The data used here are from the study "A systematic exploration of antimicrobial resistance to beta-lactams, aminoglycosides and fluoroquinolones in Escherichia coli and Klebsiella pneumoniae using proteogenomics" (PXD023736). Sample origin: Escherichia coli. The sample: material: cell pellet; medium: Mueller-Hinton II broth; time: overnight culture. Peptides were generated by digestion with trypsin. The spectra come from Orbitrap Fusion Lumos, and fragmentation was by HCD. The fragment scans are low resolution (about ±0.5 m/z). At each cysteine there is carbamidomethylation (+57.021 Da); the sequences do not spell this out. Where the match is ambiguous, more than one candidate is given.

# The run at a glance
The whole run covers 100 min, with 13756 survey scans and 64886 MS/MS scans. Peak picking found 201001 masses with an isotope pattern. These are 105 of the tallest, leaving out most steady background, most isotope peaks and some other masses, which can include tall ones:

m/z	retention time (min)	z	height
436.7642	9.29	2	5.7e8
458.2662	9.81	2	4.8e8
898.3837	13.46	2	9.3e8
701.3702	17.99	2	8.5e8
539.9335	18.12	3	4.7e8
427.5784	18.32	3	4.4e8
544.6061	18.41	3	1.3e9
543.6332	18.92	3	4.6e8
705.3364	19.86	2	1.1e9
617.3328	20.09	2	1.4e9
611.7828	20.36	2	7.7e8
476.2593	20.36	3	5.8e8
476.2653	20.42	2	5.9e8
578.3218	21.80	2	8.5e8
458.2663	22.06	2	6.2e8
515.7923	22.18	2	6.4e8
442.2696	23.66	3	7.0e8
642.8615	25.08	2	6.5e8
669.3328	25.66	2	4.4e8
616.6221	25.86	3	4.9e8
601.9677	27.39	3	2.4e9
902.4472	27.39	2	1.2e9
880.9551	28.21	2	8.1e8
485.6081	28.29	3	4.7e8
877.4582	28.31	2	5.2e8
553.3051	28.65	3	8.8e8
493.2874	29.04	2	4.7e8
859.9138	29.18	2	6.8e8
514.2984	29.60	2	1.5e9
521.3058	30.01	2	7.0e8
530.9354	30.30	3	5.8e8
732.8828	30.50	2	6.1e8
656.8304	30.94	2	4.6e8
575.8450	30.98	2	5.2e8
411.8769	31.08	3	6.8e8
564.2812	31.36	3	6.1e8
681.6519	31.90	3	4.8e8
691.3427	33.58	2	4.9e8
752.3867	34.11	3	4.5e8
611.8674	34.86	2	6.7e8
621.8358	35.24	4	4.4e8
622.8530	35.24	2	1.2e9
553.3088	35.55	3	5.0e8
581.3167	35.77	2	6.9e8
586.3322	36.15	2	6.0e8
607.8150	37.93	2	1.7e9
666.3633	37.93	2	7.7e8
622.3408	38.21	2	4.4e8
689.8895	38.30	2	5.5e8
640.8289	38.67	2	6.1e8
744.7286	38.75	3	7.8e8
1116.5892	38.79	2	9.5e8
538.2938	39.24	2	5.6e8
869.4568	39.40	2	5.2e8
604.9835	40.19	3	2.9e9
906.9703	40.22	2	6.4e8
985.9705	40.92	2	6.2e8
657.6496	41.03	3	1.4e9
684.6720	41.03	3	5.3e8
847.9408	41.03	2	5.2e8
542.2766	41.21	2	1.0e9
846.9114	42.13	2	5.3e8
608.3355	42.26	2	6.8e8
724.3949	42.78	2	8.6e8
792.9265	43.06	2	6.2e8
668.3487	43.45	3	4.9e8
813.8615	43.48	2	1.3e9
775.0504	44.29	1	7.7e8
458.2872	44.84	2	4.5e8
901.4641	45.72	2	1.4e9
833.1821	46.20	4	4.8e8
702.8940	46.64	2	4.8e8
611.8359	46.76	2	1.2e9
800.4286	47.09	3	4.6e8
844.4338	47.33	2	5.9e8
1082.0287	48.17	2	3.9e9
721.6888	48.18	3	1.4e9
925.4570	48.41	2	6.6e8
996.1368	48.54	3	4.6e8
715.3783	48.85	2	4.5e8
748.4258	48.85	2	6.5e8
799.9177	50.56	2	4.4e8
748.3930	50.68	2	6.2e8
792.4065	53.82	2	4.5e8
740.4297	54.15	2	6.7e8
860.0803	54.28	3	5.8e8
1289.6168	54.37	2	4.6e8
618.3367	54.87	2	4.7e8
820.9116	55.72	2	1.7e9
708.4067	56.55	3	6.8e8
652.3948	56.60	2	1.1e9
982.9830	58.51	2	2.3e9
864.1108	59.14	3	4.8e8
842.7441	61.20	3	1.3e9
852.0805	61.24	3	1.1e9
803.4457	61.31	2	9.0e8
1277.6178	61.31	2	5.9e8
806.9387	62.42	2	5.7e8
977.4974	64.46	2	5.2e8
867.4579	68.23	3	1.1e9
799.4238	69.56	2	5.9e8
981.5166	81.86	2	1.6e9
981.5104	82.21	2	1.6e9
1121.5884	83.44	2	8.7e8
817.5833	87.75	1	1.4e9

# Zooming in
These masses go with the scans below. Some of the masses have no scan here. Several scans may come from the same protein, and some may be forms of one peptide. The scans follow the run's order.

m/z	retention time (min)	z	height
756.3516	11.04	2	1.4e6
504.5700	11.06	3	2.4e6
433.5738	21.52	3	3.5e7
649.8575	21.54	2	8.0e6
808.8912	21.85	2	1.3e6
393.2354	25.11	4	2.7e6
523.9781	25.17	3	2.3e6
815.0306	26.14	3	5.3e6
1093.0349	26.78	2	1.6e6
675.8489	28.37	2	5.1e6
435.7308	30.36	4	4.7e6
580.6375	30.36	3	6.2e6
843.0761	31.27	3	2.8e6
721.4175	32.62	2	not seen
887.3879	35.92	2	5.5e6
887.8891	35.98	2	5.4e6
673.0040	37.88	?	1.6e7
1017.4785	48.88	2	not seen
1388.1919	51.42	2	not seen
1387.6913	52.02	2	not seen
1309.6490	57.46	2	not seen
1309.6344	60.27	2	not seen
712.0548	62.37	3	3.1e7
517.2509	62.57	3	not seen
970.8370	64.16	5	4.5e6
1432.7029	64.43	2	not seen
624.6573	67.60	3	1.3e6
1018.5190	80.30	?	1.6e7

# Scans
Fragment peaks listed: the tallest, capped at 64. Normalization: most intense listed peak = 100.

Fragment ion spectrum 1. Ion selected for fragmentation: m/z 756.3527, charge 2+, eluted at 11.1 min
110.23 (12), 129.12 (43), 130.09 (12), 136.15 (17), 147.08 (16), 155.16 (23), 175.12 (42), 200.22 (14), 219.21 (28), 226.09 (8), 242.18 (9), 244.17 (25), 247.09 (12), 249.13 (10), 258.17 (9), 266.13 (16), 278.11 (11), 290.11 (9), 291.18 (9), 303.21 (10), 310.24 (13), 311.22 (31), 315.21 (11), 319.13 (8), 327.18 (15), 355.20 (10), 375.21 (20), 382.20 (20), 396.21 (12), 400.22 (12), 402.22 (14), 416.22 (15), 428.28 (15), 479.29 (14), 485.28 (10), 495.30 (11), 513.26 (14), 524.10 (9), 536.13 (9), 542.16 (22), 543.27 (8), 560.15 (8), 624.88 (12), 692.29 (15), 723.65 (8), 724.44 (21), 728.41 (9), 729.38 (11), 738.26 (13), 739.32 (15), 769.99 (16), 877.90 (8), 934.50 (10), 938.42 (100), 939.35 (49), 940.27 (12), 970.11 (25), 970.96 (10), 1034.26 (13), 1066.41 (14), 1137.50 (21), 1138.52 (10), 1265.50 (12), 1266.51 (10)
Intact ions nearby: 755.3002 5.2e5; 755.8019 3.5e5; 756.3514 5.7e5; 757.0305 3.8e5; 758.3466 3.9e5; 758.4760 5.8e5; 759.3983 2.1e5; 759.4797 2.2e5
Rank 1: M(ox)VQAKPCYVEDR 99%
Source protein: Probable hypoxanthine oxidase XdhD (xdhD, Q8XD64)
Explained peaks: immonium Y 136.15, y1 175.12, a2 219.21, b2 247.09, y2 290.11, b3 375.21, b4-18 428.28, y7 938.42, y7 iso1 939.35, y8 1066.41, y9 1137.50, y9 iso1 1138.52, y10 1265.50, y10 iso1 1266.51

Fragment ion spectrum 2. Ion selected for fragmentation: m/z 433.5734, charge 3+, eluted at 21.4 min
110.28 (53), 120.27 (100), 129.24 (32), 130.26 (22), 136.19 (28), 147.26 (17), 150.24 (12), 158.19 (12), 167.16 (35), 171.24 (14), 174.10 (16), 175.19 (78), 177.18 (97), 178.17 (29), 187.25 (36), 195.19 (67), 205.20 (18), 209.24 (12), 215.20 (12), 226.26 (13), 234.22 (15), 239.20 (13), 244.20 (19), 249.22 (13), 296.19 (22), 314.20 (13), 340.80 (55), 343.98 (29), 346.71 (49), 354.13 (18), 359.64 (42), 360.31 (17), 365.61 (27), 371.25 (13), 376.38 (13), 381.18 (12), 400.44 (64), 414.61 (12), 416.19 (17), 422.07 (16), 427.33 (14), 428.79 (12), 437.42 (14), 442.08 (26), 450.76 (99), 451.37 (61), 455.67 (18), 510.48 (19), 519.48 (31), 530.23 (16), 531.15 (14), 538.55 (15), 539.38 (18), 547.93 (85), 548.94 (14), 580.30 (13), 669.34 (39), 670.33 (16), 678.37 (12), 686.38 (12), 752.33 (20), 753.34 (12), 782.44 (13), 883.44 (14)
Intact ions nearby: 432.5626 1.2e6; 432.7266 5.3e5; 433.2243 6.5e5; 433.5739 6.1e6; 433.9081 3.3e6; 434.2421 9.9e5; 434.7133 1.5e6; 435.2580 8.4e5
Rank 1: GFGHTLGNALRR 95%
Source protein: DNA-directed RNA polymerase subunit alpha (rpoA, P0A7Z6)
Explained peaks: immonium H 110.28, immonium F 120.27, y1 175.19, a2 177.18, b2 205.20, a3 234.22, b3-18 244.20, y2-17 314.20, y6^2 343.98, y9^3 346.71, b4-18 381.18, y7^2 400.44, y3-17 427.33, y8^2 450.76, y9^2 519.48, y10^2 547.93, y6 686.38

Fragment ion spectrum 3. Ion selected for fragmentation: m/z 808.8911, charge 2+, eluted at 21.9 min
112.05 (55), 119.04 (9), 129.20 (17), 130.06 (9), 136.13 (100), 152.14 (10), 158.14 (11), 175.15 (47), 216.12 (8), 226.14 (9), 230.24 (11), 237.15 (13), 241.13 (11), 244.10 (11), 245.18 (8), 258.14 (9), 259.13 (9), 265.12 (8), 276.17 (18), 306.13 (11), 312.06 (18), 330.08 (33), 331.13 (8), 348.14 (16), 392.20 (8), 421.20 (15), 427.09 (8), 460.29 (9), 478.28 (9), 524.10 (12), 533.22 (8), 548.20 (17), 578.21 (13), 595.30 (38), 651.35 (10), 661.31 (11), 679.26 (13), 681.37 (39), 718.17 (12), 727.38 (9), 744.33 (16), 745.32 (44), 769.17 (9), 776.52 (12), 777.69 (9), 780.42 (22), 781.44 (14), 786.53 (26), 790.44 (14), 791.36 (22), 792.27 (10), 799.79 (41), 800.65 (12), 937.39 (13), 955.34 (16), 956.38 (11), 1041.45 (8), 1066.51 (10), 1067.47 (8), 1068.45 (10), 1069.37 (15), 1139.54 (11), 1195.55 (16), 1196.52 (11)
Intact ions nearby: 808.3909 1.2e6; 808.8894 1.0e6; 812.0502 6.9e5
Rank 1: YTREEEFIANTSR with an M+1 precursor 99%
Source protein: Probable hypoxanthine oxidase XdhD (xdhD, Q8XD64)
Explained peaks: y1 175.15, a2 237.15, y2-18 244.10, b2 265.12, b3 421.20, b7^2 478.28, b4-17 533.22, y5 548.20, a5 651.35, y6 661.31, b5 679.26, y7-17 or b6-17 791.36, precursor-18^2 799.79, y8 or b7-18 937.39, b7 955.34, b7 iso1 956.38, y9 1066.51, y9 iso1 1067.47, b8 1068.45, b9 1139.54, y10 1195.55, y10 iso1 1196.52

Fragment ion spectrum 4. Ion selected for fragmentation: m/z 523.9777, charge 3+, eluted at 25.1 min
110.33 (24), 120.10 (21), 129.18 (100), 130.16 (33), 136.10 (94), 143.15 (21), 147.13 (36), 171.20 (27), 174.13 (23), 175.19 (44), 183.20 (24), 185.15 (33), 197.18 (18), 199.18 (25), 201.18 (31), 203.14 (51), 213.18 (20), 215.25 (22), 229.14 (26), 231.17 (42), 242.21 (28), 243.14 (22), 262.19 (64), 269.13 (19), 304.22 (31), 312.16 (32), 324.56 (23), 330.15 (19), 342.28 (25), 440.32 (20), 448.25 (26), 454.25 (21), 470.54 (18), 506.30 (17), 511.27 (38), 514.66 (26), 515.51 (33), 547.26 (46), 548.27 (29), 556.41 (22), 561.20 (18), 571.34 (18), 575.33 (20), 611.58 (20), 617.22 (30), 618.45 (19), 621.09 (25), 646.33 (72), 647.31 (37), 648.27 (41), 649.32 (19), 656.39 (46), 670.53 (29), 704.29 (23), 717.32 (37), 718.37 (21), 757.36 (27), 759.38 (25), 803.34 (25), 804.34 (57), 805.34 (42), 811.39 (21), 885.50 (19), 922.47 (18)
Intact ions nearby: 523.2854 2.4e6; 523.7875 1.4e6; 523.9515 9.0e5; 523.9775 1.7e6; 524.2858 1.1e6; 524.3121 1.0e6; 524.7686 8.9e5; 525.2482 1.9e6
Rank 1: TEVELLKTPNLGKK 98%
Source protein: DNA-directed RNA polymerase subunit alpha (rpoA, P0A7Z6)
Explained peaks: y1-18 129.18, y1 147.13, a2 203.14, b2-18 213.18, b2 231.17, b3-18 312.16, b3 330.15, b9^2 506.30, y10^2 556.41, y11^2 621.09, b12^2 648.27, y6 656.39, y12^2 670.53, y7 757.36, y8 885.50

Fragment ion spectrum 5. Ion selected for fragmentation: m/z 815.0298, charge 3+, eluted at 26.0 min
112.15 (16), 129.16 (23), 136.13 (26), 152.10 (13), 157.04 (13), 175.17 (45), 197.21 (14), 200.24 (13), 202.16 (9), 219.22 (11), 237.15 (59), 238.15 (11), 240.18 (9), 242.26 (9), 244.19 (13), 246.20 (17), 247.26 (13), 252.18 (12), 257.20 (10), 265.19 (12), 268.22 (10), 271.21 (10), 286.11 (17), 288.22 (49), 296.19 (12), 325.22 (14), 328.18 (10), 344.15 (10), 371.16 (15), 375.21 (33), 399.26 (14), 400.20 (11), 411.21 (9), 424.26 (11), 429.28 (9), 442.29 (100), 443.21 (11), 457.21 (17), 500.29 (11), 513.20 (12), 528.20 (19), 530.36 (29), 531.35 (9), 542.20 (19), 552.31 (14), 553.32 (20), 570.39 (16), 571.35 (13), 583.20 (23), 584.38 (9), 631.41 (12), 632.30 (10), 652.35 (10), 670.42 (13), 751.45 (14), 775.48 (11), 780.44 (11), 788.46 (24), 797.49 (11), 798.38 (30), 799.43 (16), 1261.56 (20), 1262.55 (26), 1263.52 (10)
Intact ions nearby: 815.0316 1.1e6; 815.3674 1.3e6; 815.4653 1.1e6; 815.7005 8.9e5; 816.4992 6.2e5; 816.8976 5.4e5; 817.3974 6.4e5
Rank 1: TYNSTQAQQCPTETHICFTR 90%
Source protein: Probable hypoxanthine oxidase XdhD (xdhD, Q8XD64)
Explained peaks: immonium Y 136.13, y1-18 157.04, y1 175.17, a2 237.15, b2 265.19, y4 583.20, y4 iso1 584.38, y10^2 or b11-18^2 631.41, y12^2 775.48, y10 1261.56

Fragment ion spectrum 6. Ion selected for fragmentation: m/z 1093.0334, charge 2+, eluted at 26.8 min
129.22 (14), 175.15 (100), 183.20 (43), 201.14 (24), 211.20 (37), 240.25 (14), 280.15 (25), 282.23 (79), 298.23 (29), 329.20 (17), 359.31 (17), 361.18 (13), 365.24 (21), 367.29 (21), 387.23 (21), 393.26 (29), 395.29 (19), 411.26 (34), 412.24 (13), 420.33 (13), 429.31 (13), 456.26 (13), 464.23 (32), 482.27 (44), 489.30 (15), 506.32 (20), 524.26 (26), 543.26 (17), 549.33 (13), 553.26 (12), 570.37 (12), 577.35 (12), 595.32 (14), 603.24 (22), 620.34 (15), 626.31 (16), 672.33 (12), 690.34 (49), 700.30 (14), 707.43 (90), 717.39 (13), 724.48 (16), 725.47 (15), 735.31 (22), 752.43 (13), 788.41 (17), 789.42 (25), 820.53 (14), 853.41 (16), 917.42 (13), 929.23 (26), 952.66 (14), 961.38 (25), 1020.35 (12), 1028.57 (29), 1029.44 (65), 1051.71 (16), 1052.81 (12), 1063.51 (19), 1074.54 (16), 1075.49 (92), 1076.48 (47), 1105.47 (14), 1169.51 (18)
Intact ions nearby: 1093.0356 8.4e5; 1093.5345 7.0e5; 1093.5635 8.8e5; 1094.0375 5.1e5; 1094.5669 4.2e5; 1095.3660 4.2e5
Rank 1: EAPLAIELDHDKVM(ox)NM(ox)QAK 99%
Source protein: Large ribosomal subunit protein bL25 (rplY, P68919)
Explained peaks: y1-18 129.22, b2-18 183.20, b2 201.14, b3-18 280.15, b3 298.23, y3-17 329.20, b4-18 393.26, b4 411.26, b4 iso1 412.24, b5-18 464.23, b5 482.27, b6-18 577.35, b6 595.32, b7 724.48, y7 853.41, b9 952.66, y18^2 1028.57

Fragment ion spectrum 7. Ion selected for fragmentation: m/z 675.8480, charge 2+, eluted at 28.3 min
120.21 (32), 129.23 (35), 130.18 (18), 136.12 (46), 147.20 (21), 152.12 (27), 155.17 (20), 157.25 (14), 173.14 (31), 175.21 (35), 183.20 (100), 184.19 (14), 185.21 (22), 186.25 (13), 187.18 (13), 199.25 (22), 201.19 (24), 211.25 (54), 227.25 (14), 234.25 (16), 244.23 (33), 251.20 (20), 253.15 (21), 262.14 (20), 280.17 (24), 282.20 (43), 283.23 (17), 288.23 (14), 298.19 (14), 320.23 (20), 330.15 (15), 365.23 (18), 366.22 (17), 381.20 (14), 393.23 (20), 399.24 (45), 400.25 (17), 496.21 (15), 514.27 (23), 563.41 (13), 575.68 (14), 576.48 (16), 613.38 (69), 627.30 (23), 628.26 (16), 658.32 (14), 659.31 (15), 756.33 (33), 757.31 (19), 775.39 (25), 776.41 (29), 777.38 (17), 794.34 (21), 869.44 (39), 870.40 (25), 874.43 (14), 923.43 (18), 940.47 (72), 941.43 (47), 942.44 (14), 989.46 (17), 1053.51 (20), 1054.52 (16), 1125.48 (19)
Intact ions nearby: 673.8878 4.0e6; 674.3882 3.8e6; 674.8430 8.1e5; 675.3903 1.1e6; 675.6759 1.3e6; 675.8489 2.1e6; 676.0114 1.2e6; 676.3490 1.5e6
Rank 1: EAPLAIELDHDK 99%
Source protein: Large ribosomal subunit protein bL25 (rplY, P68919)
Explained peaks: y1 147.20, a2 173.14, b2 201.19, y2 262.14, b3-18 280.17, b3 298.19, y3-18 381.20, b4-18 393.23, y3 399.24, y3 iso1 400.25, y4-18 496.21, y4 514.27, y5 627.30, y6 756.33, y6 iso1 757.31, y7 869.44, y7 iso1 870.40, y8-17 923.43, y8 940.47, y8 iso1 941.43, y9 1053.51, y9 iso1 1054.52

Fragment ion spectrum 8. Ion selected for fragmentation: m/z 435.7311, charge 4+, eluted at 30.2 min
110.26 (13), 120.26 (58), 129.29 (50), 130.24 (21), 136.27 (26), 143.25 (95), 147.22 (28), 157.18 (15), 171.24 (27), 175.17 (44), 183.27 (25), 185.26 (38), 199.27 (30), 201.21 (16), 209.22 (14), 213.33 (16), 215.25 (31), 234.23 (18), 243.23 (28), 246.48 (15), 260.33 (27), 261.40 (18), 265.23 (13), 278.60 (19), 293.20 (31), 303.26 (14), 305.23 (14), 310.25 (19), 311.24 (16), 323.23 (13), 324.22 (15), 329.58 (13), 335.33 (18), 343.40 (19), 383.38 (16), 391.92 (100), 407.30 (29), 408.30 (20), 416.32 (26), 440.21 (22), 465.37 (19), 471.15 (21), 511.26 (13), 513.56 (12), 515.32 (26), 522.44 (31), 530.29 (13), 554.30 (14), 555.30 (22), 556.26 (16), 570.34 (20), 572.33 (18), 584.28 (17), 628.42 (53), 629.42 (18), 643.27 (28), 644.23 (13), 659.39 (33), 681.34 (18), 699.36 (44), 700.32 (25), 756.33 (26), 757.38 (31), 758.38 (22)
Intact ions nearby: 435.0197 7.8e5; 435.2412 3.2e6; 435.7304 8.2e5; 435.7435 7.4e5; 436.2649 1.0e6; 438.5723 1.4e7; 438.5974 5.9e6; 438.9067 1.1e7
Rank 1: GEHM(ox)IINFPIGSRPR 99%
Source protein: Probable hypoxanthine oxidase XdhD (xdhD, Q8XD64)
Explained peaks: immonium H 110.26, immonium F 120.26, y1 175.17, b3 324.22, y7^2 391.92, y8^2 465.37, b4 471.15, y4 515.32, y9^2 522.44, y5-18 554.30, y5 572.33, b5 584.28

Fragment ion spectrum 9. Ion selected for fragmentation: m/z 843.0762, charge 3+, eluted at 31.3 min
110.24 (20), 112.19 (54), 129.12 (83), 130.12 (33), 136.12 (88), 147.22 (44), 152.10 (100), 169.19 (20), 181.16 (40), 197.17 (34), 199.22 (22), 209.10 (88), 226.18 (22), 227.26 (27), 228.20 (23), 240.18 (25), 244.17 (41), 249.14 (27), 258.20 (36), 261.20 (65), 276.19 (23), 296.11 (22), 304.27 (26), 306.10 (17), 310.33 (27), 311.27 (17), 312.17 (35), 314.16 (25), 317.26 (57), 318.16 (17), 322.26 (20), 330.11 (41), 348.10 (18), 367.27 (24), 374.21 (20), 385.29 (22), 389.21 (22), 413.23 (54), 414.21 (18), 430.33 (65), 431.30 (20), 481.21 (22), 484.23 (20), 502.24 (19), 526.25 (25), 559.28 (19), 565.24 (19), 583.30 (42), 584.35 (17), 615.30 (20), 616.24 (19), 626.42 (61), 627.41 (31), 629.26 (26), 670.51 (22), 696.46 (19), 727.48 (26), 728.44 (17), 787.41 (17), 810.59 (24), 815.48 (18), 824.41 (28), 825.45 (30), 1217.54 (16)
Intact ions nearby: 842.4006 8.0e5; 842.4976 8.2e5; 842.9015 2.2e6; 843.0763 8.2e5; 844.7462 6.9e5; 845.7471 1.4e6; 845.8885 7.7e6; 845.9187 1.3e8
Rank 1: HAISGYM(ox)YNEKGENLSNTLIEK 90%
Source protein: Thiol:disulfide interchange protein DsbG (dsbG, P58320)
Explained peaks: y1-18 129.12, immonium Y 136.12, y1 147.22, a2 181.16, b2 209.10, y2 276.19, b3-18 304.27, b3 322.26, y3 389.21, y4-18 484.23, y4 502.24, b6 629.26, y7-17 787.41, y11 1217.54

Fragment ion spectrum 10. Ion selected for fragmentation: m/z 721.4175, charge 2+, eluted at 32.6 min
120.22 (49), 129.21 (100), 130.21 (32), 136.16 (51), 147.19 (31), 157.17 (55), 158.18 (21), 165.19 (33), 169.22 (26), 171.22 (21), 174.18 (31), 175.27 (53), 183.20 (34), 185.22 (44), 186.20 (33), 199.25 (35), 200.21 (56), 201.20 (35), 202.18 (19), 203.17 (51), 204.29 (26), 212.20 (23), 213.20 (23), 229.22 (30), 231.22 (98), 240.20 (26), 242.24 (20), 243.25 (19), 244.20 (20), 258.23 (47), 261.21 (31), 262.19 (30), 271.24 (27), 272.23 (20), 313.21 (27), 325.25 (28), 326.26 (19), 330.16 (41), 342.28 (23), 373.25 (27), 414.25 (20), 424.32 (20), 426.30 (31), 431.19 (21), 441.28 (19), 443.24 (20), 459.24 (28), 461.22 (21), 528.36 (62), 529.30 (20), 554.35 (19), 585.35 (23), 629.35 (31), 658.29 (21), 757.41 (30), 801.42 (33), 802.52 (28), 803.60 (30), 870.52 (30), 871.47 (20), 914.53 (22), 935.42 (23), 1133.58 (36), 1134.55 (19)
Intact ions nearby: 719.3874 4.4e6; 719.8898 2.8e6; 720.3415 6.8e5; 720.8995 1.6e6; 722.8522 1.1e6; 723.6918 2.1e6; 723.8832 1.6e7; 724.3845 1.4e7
Relative to scan 4, the neutral mass is about 128.09 Da lighter. The peaks in common include that scan's b2, b3 and y1. Shifted by that mass: that scan's y6 to 528.36 (y5 here), y7 to 629.35 (y6 here), y8 to 757.41 (y7 here).
Rank 1: TEVELLKTPNLGK 99%
Source protein: DNA-directed RNA polymerase subunit alpha (rpoA, P0A7Z6)
Explained peaks: y1-18 129.21, y1 147.19, a2 203.17, b2 231.22, b3-17 313.21, b3 330.16, y4-17 414.25, y4 or a4 431.19, b4-18 441.28, b4 459.24, y5 528.36, y5 iso1 529.30, b5-18 554.35, y6 629.35, y7 757.41, y8 870.52, y8 iso1 871.47, b8 914.53

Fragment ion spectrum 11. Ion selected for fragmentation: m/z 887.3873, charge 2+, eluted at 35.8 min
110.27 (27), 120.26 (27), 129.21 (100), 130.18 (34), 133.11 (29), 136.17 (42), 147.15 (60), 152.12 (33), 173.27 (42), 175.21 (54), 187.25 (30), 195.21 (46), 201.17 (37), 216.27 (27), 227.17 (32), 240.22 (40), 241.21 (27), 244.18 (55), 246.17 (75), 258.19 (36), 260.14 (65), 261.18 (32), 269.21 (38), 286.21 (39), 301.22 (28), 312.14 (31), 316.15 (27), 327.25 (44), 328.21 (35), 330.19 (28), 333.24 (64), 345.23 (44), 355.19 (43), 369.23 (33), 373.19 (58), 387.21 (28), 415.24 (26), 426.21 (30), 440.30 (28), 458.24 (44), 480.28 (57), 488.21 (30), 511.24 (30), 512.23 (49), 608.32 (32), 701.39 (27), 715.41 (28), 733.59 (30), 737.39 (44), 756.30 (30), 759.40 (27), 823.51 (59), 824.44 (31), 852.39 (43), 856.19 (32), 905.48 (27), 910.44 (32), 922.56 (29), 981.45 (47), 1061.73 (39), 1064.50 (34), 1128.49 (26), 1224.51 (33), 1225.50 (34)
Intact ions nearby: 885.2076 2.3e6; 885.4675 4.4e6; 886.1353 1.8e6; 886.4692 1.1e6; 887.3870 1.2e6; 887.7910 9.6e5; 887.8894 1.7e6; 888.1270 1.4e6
Rank 1: LSDGLCM(ox)EDEQFSVK 99%
Source protein: Nitrite reductase (NADH) small subunit (nirD, P0A9I9)
Explained peaks: immonium F 120.26, y1 147.15, a2 173.27, b2 201.17, y2 246.17, b3 316.15, y3 333.24, b4-18 355.19, b4 373.19, y4 480.28, y5 608.32, y11^2 701.39, y6 737.39, y7 852.39, b8 922.56, y8 981.45, y9 1128.49

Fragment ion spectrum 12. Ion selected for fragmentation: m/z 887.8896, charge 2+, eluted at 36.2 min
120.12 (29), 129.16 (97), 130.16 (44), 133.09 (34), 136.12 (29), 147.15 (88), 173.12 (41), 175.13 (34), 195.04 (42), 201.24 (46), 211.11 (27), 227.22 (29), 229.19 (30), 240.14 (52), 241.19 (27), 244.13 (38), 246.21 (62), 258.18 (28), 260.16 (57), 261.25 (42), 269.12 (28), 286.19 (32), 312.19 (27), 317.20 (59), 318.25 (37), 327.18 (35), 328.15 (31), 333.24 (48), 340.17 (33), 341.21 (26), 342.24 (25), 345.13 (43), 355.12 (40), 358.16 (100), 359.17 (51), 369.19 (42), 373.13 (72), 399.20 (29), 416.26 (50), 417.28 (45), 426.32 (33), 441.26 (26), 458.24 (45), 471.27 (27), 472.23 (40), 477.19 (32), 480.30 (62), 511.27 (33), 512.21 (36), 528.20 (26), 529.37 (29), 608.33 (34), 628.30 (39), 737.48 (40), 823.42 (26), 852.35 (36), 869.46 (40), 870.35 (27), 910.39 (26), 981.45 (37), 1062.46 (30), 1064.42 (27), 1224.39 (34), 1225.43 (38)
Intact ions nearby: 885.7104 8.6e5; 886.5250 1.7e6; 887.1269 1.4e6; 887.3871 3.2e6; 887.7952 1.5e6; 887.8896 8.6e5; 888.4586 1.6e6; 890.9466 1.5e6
Rank 1: LSDGLCM(ox)EDEQFSVK with an M+1 precursor 99%
Source protein: Nitrite reductase (NADH) small subunit (nirD, P0A9I9)
Explained peaks: immonium F 120.12, y1-18 129.16, y1 147.15, a2 173.12, b2 201.24, y2-17 229.19, y2 246.21, y3 333.24, b4 373.13, y4 480.30, y5 608.33, b6-18 628.30, y6 737.48, y7 852.35, y8 981.45

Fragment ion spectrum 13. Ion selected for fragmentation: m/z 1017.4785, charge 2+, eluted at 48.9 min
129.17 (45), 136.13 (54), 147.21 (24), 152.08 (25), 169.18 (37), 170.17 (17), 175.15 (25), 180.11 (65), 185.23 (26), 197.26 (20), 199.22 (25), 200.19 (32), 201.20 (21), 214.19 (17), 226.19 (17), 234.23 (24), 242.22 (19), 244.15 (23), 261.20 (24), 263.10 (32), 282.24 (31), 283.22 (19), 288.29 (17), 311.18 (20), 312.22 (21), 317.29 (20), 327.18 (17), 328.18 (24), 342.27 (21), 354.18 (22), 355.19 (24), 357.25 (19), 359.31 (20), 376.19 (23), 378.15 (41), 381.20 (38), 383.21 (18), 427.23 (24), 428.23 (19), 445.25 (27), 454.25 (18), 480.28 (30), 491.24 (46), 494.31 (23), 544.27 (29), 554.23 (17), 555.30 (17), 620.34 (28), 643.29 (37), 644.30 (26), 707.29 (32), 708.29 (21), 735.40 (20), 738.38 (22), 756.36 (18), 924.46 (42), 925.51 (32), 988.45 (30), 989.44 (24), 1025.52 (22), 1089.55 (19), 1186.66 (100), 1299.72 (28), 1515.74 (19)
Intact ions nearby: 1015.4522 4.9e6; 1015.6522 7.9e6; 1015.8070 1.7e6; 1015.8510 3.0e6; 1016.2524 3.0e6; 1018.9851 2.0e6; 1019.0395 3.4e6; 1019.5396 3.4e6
Rank 1: LM(ox)DDLGANVTPAIYYM(ox)SK 99%
Source protein: Thiol:disulfide interchange protein DsbG (dsbG, P58320)
Explained peaks: y1-18 129.17, immonium Y 136.13, y1 147.21, y2 234.23, b2-17 244.15, b2 261.20, b3 376.19, y3 381.20, b4 491.24, y4 544.27, b6-18 643.29, y5 707.29, y8 988.45, y8 iso1 989.44, y9 1089.55, a13 1299.72

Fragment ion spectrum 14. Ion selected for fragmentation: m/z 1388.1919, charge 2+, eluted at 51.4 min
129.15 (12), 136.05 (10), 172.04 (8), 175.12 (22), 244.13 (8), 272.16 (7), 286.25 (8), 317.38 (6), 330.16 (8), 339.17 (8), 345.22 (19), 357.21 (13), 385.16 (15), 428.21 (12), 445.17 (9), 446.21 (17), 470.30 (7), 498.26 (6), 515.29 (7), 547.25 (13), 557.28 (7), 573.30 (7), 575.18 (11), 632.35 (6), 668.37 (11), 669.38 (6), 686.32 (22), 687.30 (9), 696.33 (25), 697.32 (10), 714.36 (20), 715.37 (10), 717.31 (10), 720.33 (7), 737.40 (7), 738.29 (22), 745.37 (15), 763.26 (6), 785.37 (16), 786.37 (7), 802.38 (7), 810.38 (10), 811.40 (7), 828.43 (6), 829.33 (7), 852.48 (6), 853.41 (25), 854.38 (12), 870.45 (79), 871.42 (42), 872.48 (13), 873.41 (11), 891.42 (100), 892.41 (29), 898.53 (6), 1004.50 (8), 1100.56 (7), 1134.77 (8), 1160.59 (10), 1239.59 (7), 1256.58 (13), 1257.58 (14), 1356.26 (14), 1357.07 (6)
Rank 1: TDLDKLVIEM(ox)ETN(deam)GTIDPEEAIRR 40%
Source protein: DNA-directed RNA polymerase subunit alpha (rpoA, P0A7Z6), if the peptide is right
Explained peaks: y1 175.12, b3 330.16, b4 445.17, y4-17 498.26, y4 515.29, b5 573.30, b6-18 668.37, b6 686.32, b6 iso1 687.30, b7 785.37, b7 iso1 786.37, y7-18 852.48, y7-17 853.41, y7-17 iso1 854.38, y7 870.45, y7 iso1 871.42, b8 898.53, y11-17 1239.59, y11 1256.58

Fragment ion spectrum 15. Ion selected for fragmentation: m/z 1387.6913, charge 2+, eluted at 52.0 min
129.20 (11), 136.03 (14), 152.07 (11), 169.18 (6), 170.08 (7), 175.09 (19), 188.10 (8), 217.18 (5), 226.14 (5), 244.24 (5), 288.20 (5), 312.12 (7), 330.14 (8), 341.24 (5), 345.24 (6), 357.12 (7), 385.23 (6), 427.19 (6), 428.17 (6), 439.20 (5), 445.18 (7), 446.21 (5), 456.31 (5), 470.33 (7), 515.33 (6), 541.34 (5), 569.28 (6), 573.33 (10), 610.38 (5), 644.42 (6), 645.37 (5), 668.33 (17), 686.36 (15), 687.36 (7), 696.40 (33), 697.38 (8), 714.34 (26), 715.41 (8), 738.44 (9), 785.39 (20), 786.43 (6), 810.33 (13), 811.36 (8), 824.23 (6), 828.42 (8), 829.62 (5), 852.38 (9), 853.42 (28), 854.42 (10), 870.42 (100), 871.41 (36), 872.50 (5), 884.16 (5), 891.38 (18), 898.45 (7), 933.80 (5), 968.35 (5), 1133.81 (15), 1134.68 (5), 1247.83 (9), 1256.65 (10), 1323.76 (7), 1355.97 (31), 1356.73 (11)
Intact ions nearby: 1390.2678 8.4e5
Rank 1: TDLDKLVIEM(ox)ETNGTIDPEEAIRR 99%
Source protein: DNA-directed RNA polymerase subunit alpha (rpoA, P0A7Z6)
Explained peaks: y1 175.09, b2 217.18, b3-18 312.12, b3 330.14, b4-18 427.19, b4-17 428.17, b4 445.18, y4 515.33, b5 573.33, y5 644.42, b6-18 668.33, b6 686.36, b6 iso1 687.36, b7 785.39, b7 iso1 786.43, y7-18 852.38, y7-17 853.42, y7-17 iso1 854.42, y7 870.42, y7 iso1 871.41, b8 898.45, y11 1256.65

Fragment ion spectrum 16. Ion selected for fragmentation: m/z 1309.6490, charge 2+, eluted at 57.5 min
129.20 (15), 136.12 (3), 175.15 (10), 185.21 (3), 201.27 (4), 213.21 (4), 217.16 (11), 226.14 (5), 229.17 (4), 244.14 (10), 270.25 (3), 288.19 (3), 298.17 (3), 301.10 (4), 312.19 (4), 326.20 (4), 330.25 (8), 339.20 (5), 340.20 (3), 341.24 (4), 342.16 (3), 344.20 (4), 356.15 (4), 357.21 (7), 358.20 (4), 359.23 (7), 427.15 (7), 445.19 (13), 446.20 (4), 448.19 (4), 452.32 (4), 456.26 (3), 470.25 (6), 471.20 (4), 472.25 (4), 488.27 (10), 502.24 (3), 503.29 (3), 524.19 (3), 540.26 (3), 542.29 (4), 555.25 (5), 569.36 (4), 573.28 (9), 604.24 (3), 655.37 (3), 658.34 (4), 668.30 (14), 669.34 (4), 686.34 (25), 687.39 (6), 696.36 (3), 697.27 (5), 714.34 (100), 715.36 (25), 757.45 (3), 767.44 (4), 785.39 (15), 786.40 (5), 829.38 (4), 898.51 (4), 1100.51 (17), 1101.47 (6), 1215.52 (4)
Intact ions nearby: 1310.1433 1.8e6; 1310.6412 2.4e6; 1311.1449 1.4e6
Relative to scan 15, the neutral mass is about 156.08 Da lighter. Shared peaks include scan 15's b2, b3, b4, b5, b6, b7, b8 and y1. Shifted by that mass: scan 15's y4 to 359.23 (y3 here), y5 to 488.27 (y4 here), y7 to 714.34 (y6 here), y11 to 1100.51 (y10 here).
Rank 1: TDLDKLVIEM(ox)ETNGTIDPEEAIR 99%
Source protein: DNA-directed RNA polymerase subunit alpha (rpoA, P0A7Z6)
Explained peaks: y1 175.15, b2 217.16, y2-18 270.25, y2 288.19, b3-18 312.19, b3 330.25, y3-18 341.24, y3 359.23, b4-18 427.15, b4 445.19, b4 iso1 446.20, y4-18 470.25, y4 488.27, b5-18 555.25, b5 573.28, b6-18 668.30, b6 686.34, b6 iso1 687.39, y6-18 696.36, y6-17 697.27, y6 714.34, y6 iso1 715.36, a7 757.45, b7-18 767.44, b7 785.39, b7 iso1 786.40, y7 829.38, b8 898.51, y10 1100.51, y10 iso1 1101.47

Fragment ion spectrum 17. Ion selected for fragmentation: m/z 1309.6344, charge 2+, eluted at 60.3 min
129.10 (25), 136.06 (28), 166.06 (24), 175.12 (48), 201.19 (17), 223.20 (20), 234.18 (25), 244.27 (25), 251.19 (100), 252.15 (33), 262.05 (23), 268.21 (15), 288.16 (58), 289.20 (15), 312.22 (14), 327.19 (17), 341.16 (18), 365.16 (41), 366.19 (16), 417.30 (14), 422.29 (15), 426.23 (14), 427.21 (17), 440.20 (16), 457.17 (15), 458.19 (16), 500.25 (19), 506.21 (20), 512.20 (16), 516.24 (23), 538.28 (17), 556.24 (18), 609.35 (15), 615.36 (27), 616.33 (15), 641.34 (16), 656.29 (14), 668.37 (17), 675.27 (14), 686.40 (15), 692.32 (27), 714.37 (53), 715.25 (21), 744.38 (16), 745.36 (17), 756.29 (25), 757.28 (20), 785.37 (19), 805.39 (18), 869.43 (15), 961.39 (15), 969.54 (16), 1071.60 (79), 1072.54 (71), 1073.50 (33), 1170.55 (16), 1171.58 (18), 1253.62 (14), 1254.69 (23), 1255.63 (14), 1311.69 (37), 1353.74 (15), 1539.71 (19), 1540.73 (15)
Rank 1: LHNM(ox)EDLFGEVM(ox)VPTEEVVEIR 99%
Source protein: Transcription termination/antitermination protein NusG (nusG, P0AFG1)
Explained peaks: y1 175.12, a2 223.20, b2 251.19, y2 288.16, b3 365.16, y3 417.30, b4 512.20, y4 516.24, y5 615.36, b5 641.34, y6 744.38, b6 756.29, b7 869.43, y9 1071.60, y10 1170.55

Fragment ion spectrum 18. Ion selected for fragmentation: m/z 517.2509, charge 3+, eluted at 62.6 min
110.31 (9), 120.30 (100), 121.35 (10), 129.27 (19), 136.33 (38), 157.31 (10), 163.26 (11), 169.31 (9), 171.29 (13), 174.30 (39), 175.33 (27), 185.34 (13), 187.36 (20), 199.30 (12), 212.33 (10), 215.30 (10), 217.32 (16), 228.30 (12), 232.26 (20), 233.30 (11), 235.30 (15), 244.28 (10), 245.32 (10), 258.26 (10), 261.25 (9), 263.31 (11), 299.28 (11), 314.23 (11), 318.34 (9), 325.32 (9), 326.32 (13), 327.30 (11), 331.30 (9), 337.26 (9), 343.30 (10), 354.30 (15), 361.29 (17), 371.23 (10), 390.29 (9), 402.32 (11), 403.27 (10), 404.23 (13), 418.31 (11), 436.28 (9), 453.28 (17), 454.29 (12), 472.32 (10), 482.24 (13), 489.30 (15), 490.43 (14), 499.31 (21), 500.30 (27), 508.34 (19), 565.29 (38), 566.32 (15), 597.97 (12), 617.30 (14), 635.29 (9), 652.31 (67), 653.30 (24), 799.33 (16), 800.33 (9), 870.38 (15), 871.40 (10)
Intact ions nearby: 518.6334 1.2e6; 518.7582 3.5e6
Rank 1: W(kyn)YVVQAFSGFEGR 90%
Source protein: Transcription termination/antitermination protein NusG (nusG, P0AFG1)
Explained peaks: immonium F 120.30, immonium Y 136.33, y2 232.26, b2 354.30, y3 361.29, b3 453.28, y4 508.34, y5 565.29, y5 iso1 566.32, y6 652.31, y6 iso1 653.30, y7 799.33, y7 iso1 800.33, y8 870.38, y8 iso1 871.40

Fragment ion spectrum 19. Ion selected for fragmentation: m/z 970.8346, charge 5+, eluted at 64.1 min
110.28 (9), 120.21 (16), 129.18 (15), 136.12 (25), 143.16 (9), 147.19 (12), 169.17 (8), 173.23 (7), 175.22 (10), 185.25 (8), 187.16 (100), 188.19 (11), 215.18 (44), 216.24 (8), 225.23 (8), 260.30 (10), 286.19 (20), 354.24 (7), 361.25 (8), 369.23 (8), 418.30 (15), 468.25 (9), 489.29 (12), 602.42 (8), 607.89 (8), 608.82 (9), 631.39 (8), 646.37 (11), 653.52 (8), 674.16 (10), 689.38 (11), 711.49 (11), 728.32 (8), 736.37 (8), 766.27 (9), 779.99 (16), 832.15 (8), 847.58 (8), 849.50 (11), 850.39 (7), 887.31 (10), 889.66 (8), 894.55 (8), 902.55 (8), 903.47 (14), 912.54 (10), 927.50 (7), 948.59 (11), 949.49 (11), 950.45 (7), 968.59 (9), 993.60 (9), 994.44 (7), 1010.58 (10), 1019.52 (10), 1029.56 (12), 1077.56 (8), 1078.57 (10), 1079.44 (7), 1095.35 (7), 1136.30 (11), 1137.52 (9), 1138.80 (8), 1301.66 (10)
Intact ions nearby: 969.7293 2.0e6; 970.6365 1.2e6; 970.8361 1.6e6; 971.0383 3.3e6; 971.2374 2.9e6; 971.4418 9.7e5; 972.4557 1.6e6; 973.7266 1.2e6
Rank 1: not identified

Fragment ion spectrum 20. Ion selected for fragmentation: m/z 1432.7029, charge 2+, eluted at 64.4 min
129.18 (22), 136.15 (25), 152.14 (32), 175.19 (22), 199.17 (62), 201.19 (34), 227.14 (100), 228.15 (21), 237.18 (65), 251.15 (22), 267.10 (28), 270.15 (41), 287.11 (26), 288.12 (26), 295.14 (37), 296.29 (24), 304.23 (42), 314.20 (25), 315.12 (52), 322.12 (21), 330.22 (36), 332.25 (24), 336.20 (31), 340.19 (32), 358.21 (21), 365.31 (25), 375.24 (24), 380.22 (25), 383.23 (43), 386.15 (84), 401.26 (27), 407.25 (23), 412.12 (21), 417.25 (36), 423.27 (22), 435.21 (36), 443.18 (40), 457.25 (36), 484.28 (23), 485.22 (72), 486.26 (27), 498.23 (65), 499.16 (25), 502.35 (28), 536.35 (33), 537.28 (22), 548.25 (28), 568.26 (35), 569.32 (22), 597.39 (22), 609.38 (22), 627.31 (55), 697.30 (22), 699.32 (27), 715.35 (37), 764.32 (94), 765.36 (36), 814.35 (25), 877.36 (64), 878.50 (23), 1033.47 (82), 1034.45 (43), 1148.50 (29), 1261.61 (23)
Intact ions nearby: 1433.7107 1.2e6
Rank 1: ILLSSM(ox)PGCAVTEVEIDGVLHEYSTK 90%
Source protein: DNA-directed RNA polymerase subunit alpha (rpoA, P0A7Z6)
Explained peaks: immonium Y 136.15, a2 199.17, b2 227.14, b3-18 322.12, b3 340.19, y4 498.23, y4 iso1 499.16, y5 627.31, y6 764.32, y6 iso1 765.36, y7 877.36, y7 iso1 878.50, y9 1033.47, y9 iso1 1034.45, y10 1148.50, y11 1261.61

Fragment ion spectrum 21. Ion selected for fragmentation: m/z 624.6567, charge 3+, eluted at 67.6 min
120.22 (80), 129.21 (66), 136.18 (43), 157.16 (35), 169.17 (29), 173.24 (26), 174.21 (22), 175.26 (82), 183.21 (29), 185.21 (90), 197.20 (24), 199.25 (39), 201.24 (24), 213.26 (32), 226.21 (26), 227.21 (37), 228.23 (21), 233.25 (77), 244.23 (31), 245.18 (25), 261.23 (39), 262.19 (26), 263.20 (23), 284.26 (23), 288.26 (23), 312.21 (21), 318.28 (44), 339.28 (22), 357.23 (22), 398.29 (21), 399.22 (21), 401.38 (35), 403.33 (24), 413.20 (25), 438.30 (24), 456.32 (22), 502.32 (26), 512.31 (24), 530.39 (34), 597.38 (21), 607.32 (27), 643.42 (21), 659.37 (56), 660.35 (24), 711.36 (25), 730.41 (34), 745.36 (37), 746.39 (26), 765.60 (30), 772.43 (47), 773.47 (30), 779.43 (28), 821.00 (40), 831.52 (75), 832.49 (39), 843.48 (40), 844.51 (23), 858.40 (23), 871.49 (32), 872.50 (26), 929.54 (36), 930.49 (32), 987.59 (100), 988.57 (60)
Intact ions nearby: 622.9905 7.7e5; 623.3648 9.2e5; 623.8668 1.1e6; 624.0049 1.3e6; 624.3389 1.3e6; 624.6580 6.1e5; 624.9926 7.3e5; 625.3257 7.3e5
Rank 1: APTSVPSAASCALEEILR 99%
Source protein: Probable hypoxanthine oxidase XdhD (xdhD, Q8XD64)
Explained peaks: y1-18 157.16, b2 169.17, y1 175.26, y3^2 201.24, y2 288.26, b4-18 339.28, b4 357.23, y3 401.38, b5-18 438.30, b5 456.32, y8^2 502.32, y4-18 512.31, y4 530.39, b13^2 607.32, y5 659.37, b8 711.36, y6 772.43, y6 iso1 773.47, y7 843.48, y7 iso1 844.51

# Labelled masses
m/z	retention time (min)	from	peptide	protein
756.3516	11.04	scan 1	M(ox)VQAKPCYVEDR	xdhD
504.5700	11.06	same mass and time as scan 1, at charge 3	M(ox)VQAKPCYVEDR	xdhD
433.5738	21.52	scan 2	GFGHTLGNALRR	rpoA
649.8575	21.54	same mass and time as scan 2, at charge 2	GFGHTLGNALRR	rpoA
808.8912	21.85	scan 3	YTREEEFIANTSR with an M+1 precursor	xdhD
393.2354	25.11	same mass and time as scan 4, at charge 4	TEVELLKTPNLGKK	rpoA
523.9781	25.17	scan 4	TEVELLKTPNLGKK	rpoA
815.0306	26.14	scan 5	TYNSTQAQQCPTETHICFTR	xdhD
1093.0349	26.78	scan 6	EAPLAIELDHDKVM(ox)NM(ox)QAK	rplY
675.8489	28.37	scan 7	EAPLAIELDHDK	rplY
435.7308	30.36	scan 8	GEHM(ox)IINFPIGSRPR	xdhD
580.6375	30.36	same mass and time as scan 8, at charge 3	GEHM(ox)IINFPIGSRPR	xdhD
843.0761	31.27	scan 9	HAISGYM(ox)YNEKGENLSNTLIEK	dsbG
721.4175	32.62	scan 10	TEVELLKTPNLGK	rpoA
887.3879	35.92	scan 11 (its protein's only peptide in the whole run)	LSDGLCM(ox)EDEQFSVK	nirD (rests on one peptide)
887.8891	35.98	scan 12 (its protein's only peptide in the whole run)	LSDGLCM(ox)EDEQFSVK with an M+1 precursor	nirD (rests on one peptide)
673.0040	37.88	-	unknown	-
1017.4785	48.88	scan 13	LM(ox)DDLGANVTPAIYYM(ox)SK	dsbG
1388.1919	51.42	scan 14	TDLDKLVIEM(ox)ETN(deam)GTIDPEEAIRR (only a guess)	rpoA, if the peptide is right
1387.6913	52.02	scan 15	TDLDKLVIEM(ox)ETNGTIDPEEAIRR	rpoA
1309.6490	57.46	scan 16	TDLDKLVIEM(ox)ETNGTIDPEEAIR	rpoA
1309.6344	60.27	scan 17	LHNM(ox)EDLFGEVM(ox)VPTEEVVEIR	nusG
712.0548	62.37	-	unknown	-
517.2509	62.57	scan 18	W(kyn)YVVQAFSGFEGR	nusG
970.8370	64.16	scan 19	unknown	-
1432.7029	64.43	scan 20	ILLSSM(ox)PGCAVTEVEIDGVLHEYSTK	rpoA
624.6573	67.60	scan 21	APTSVPSAASCALEEILR	xdhD
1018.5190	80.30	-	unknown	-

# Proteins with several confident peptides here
- Scans 1, 3, 5, 8 and 21: 5 peptides of Probable hypoxanthine oxidase XdhD (xdhD, Q8XD64). These scans cover residues 184-195, 340-354, 382-401, 472-484 and 609-626 of its 956 residues.
- Scans 2, 4, 10, 15, 16 and 20: 6 peptides of DNA-directed RNA polymerase subunit alpha (rpoA, P0A7Z6). These scans cover residues 34-71, 196-219 and 285-298 of its 329 residues. Scan 14 may belong here too.
- Scans 6 and 7: 2 peptides of Large ribosomal subunit protein bL25 (rplY, P68919). These scans cover residues 35-53 of its 94 residues.
- Scans 9 and 13: 2 peptides of Thiol:disulfide interchange protein DsbG (dsbG, P58320). These scans cover residues 66-87 and 208-225 of its 248 residues.
- Scans 17 and 18: 2 peptides of Transcription termination/antitermination protein NusG (nusG, P0AFG1). These scans cover residues 9-21 and 32-53 of its 181 residues.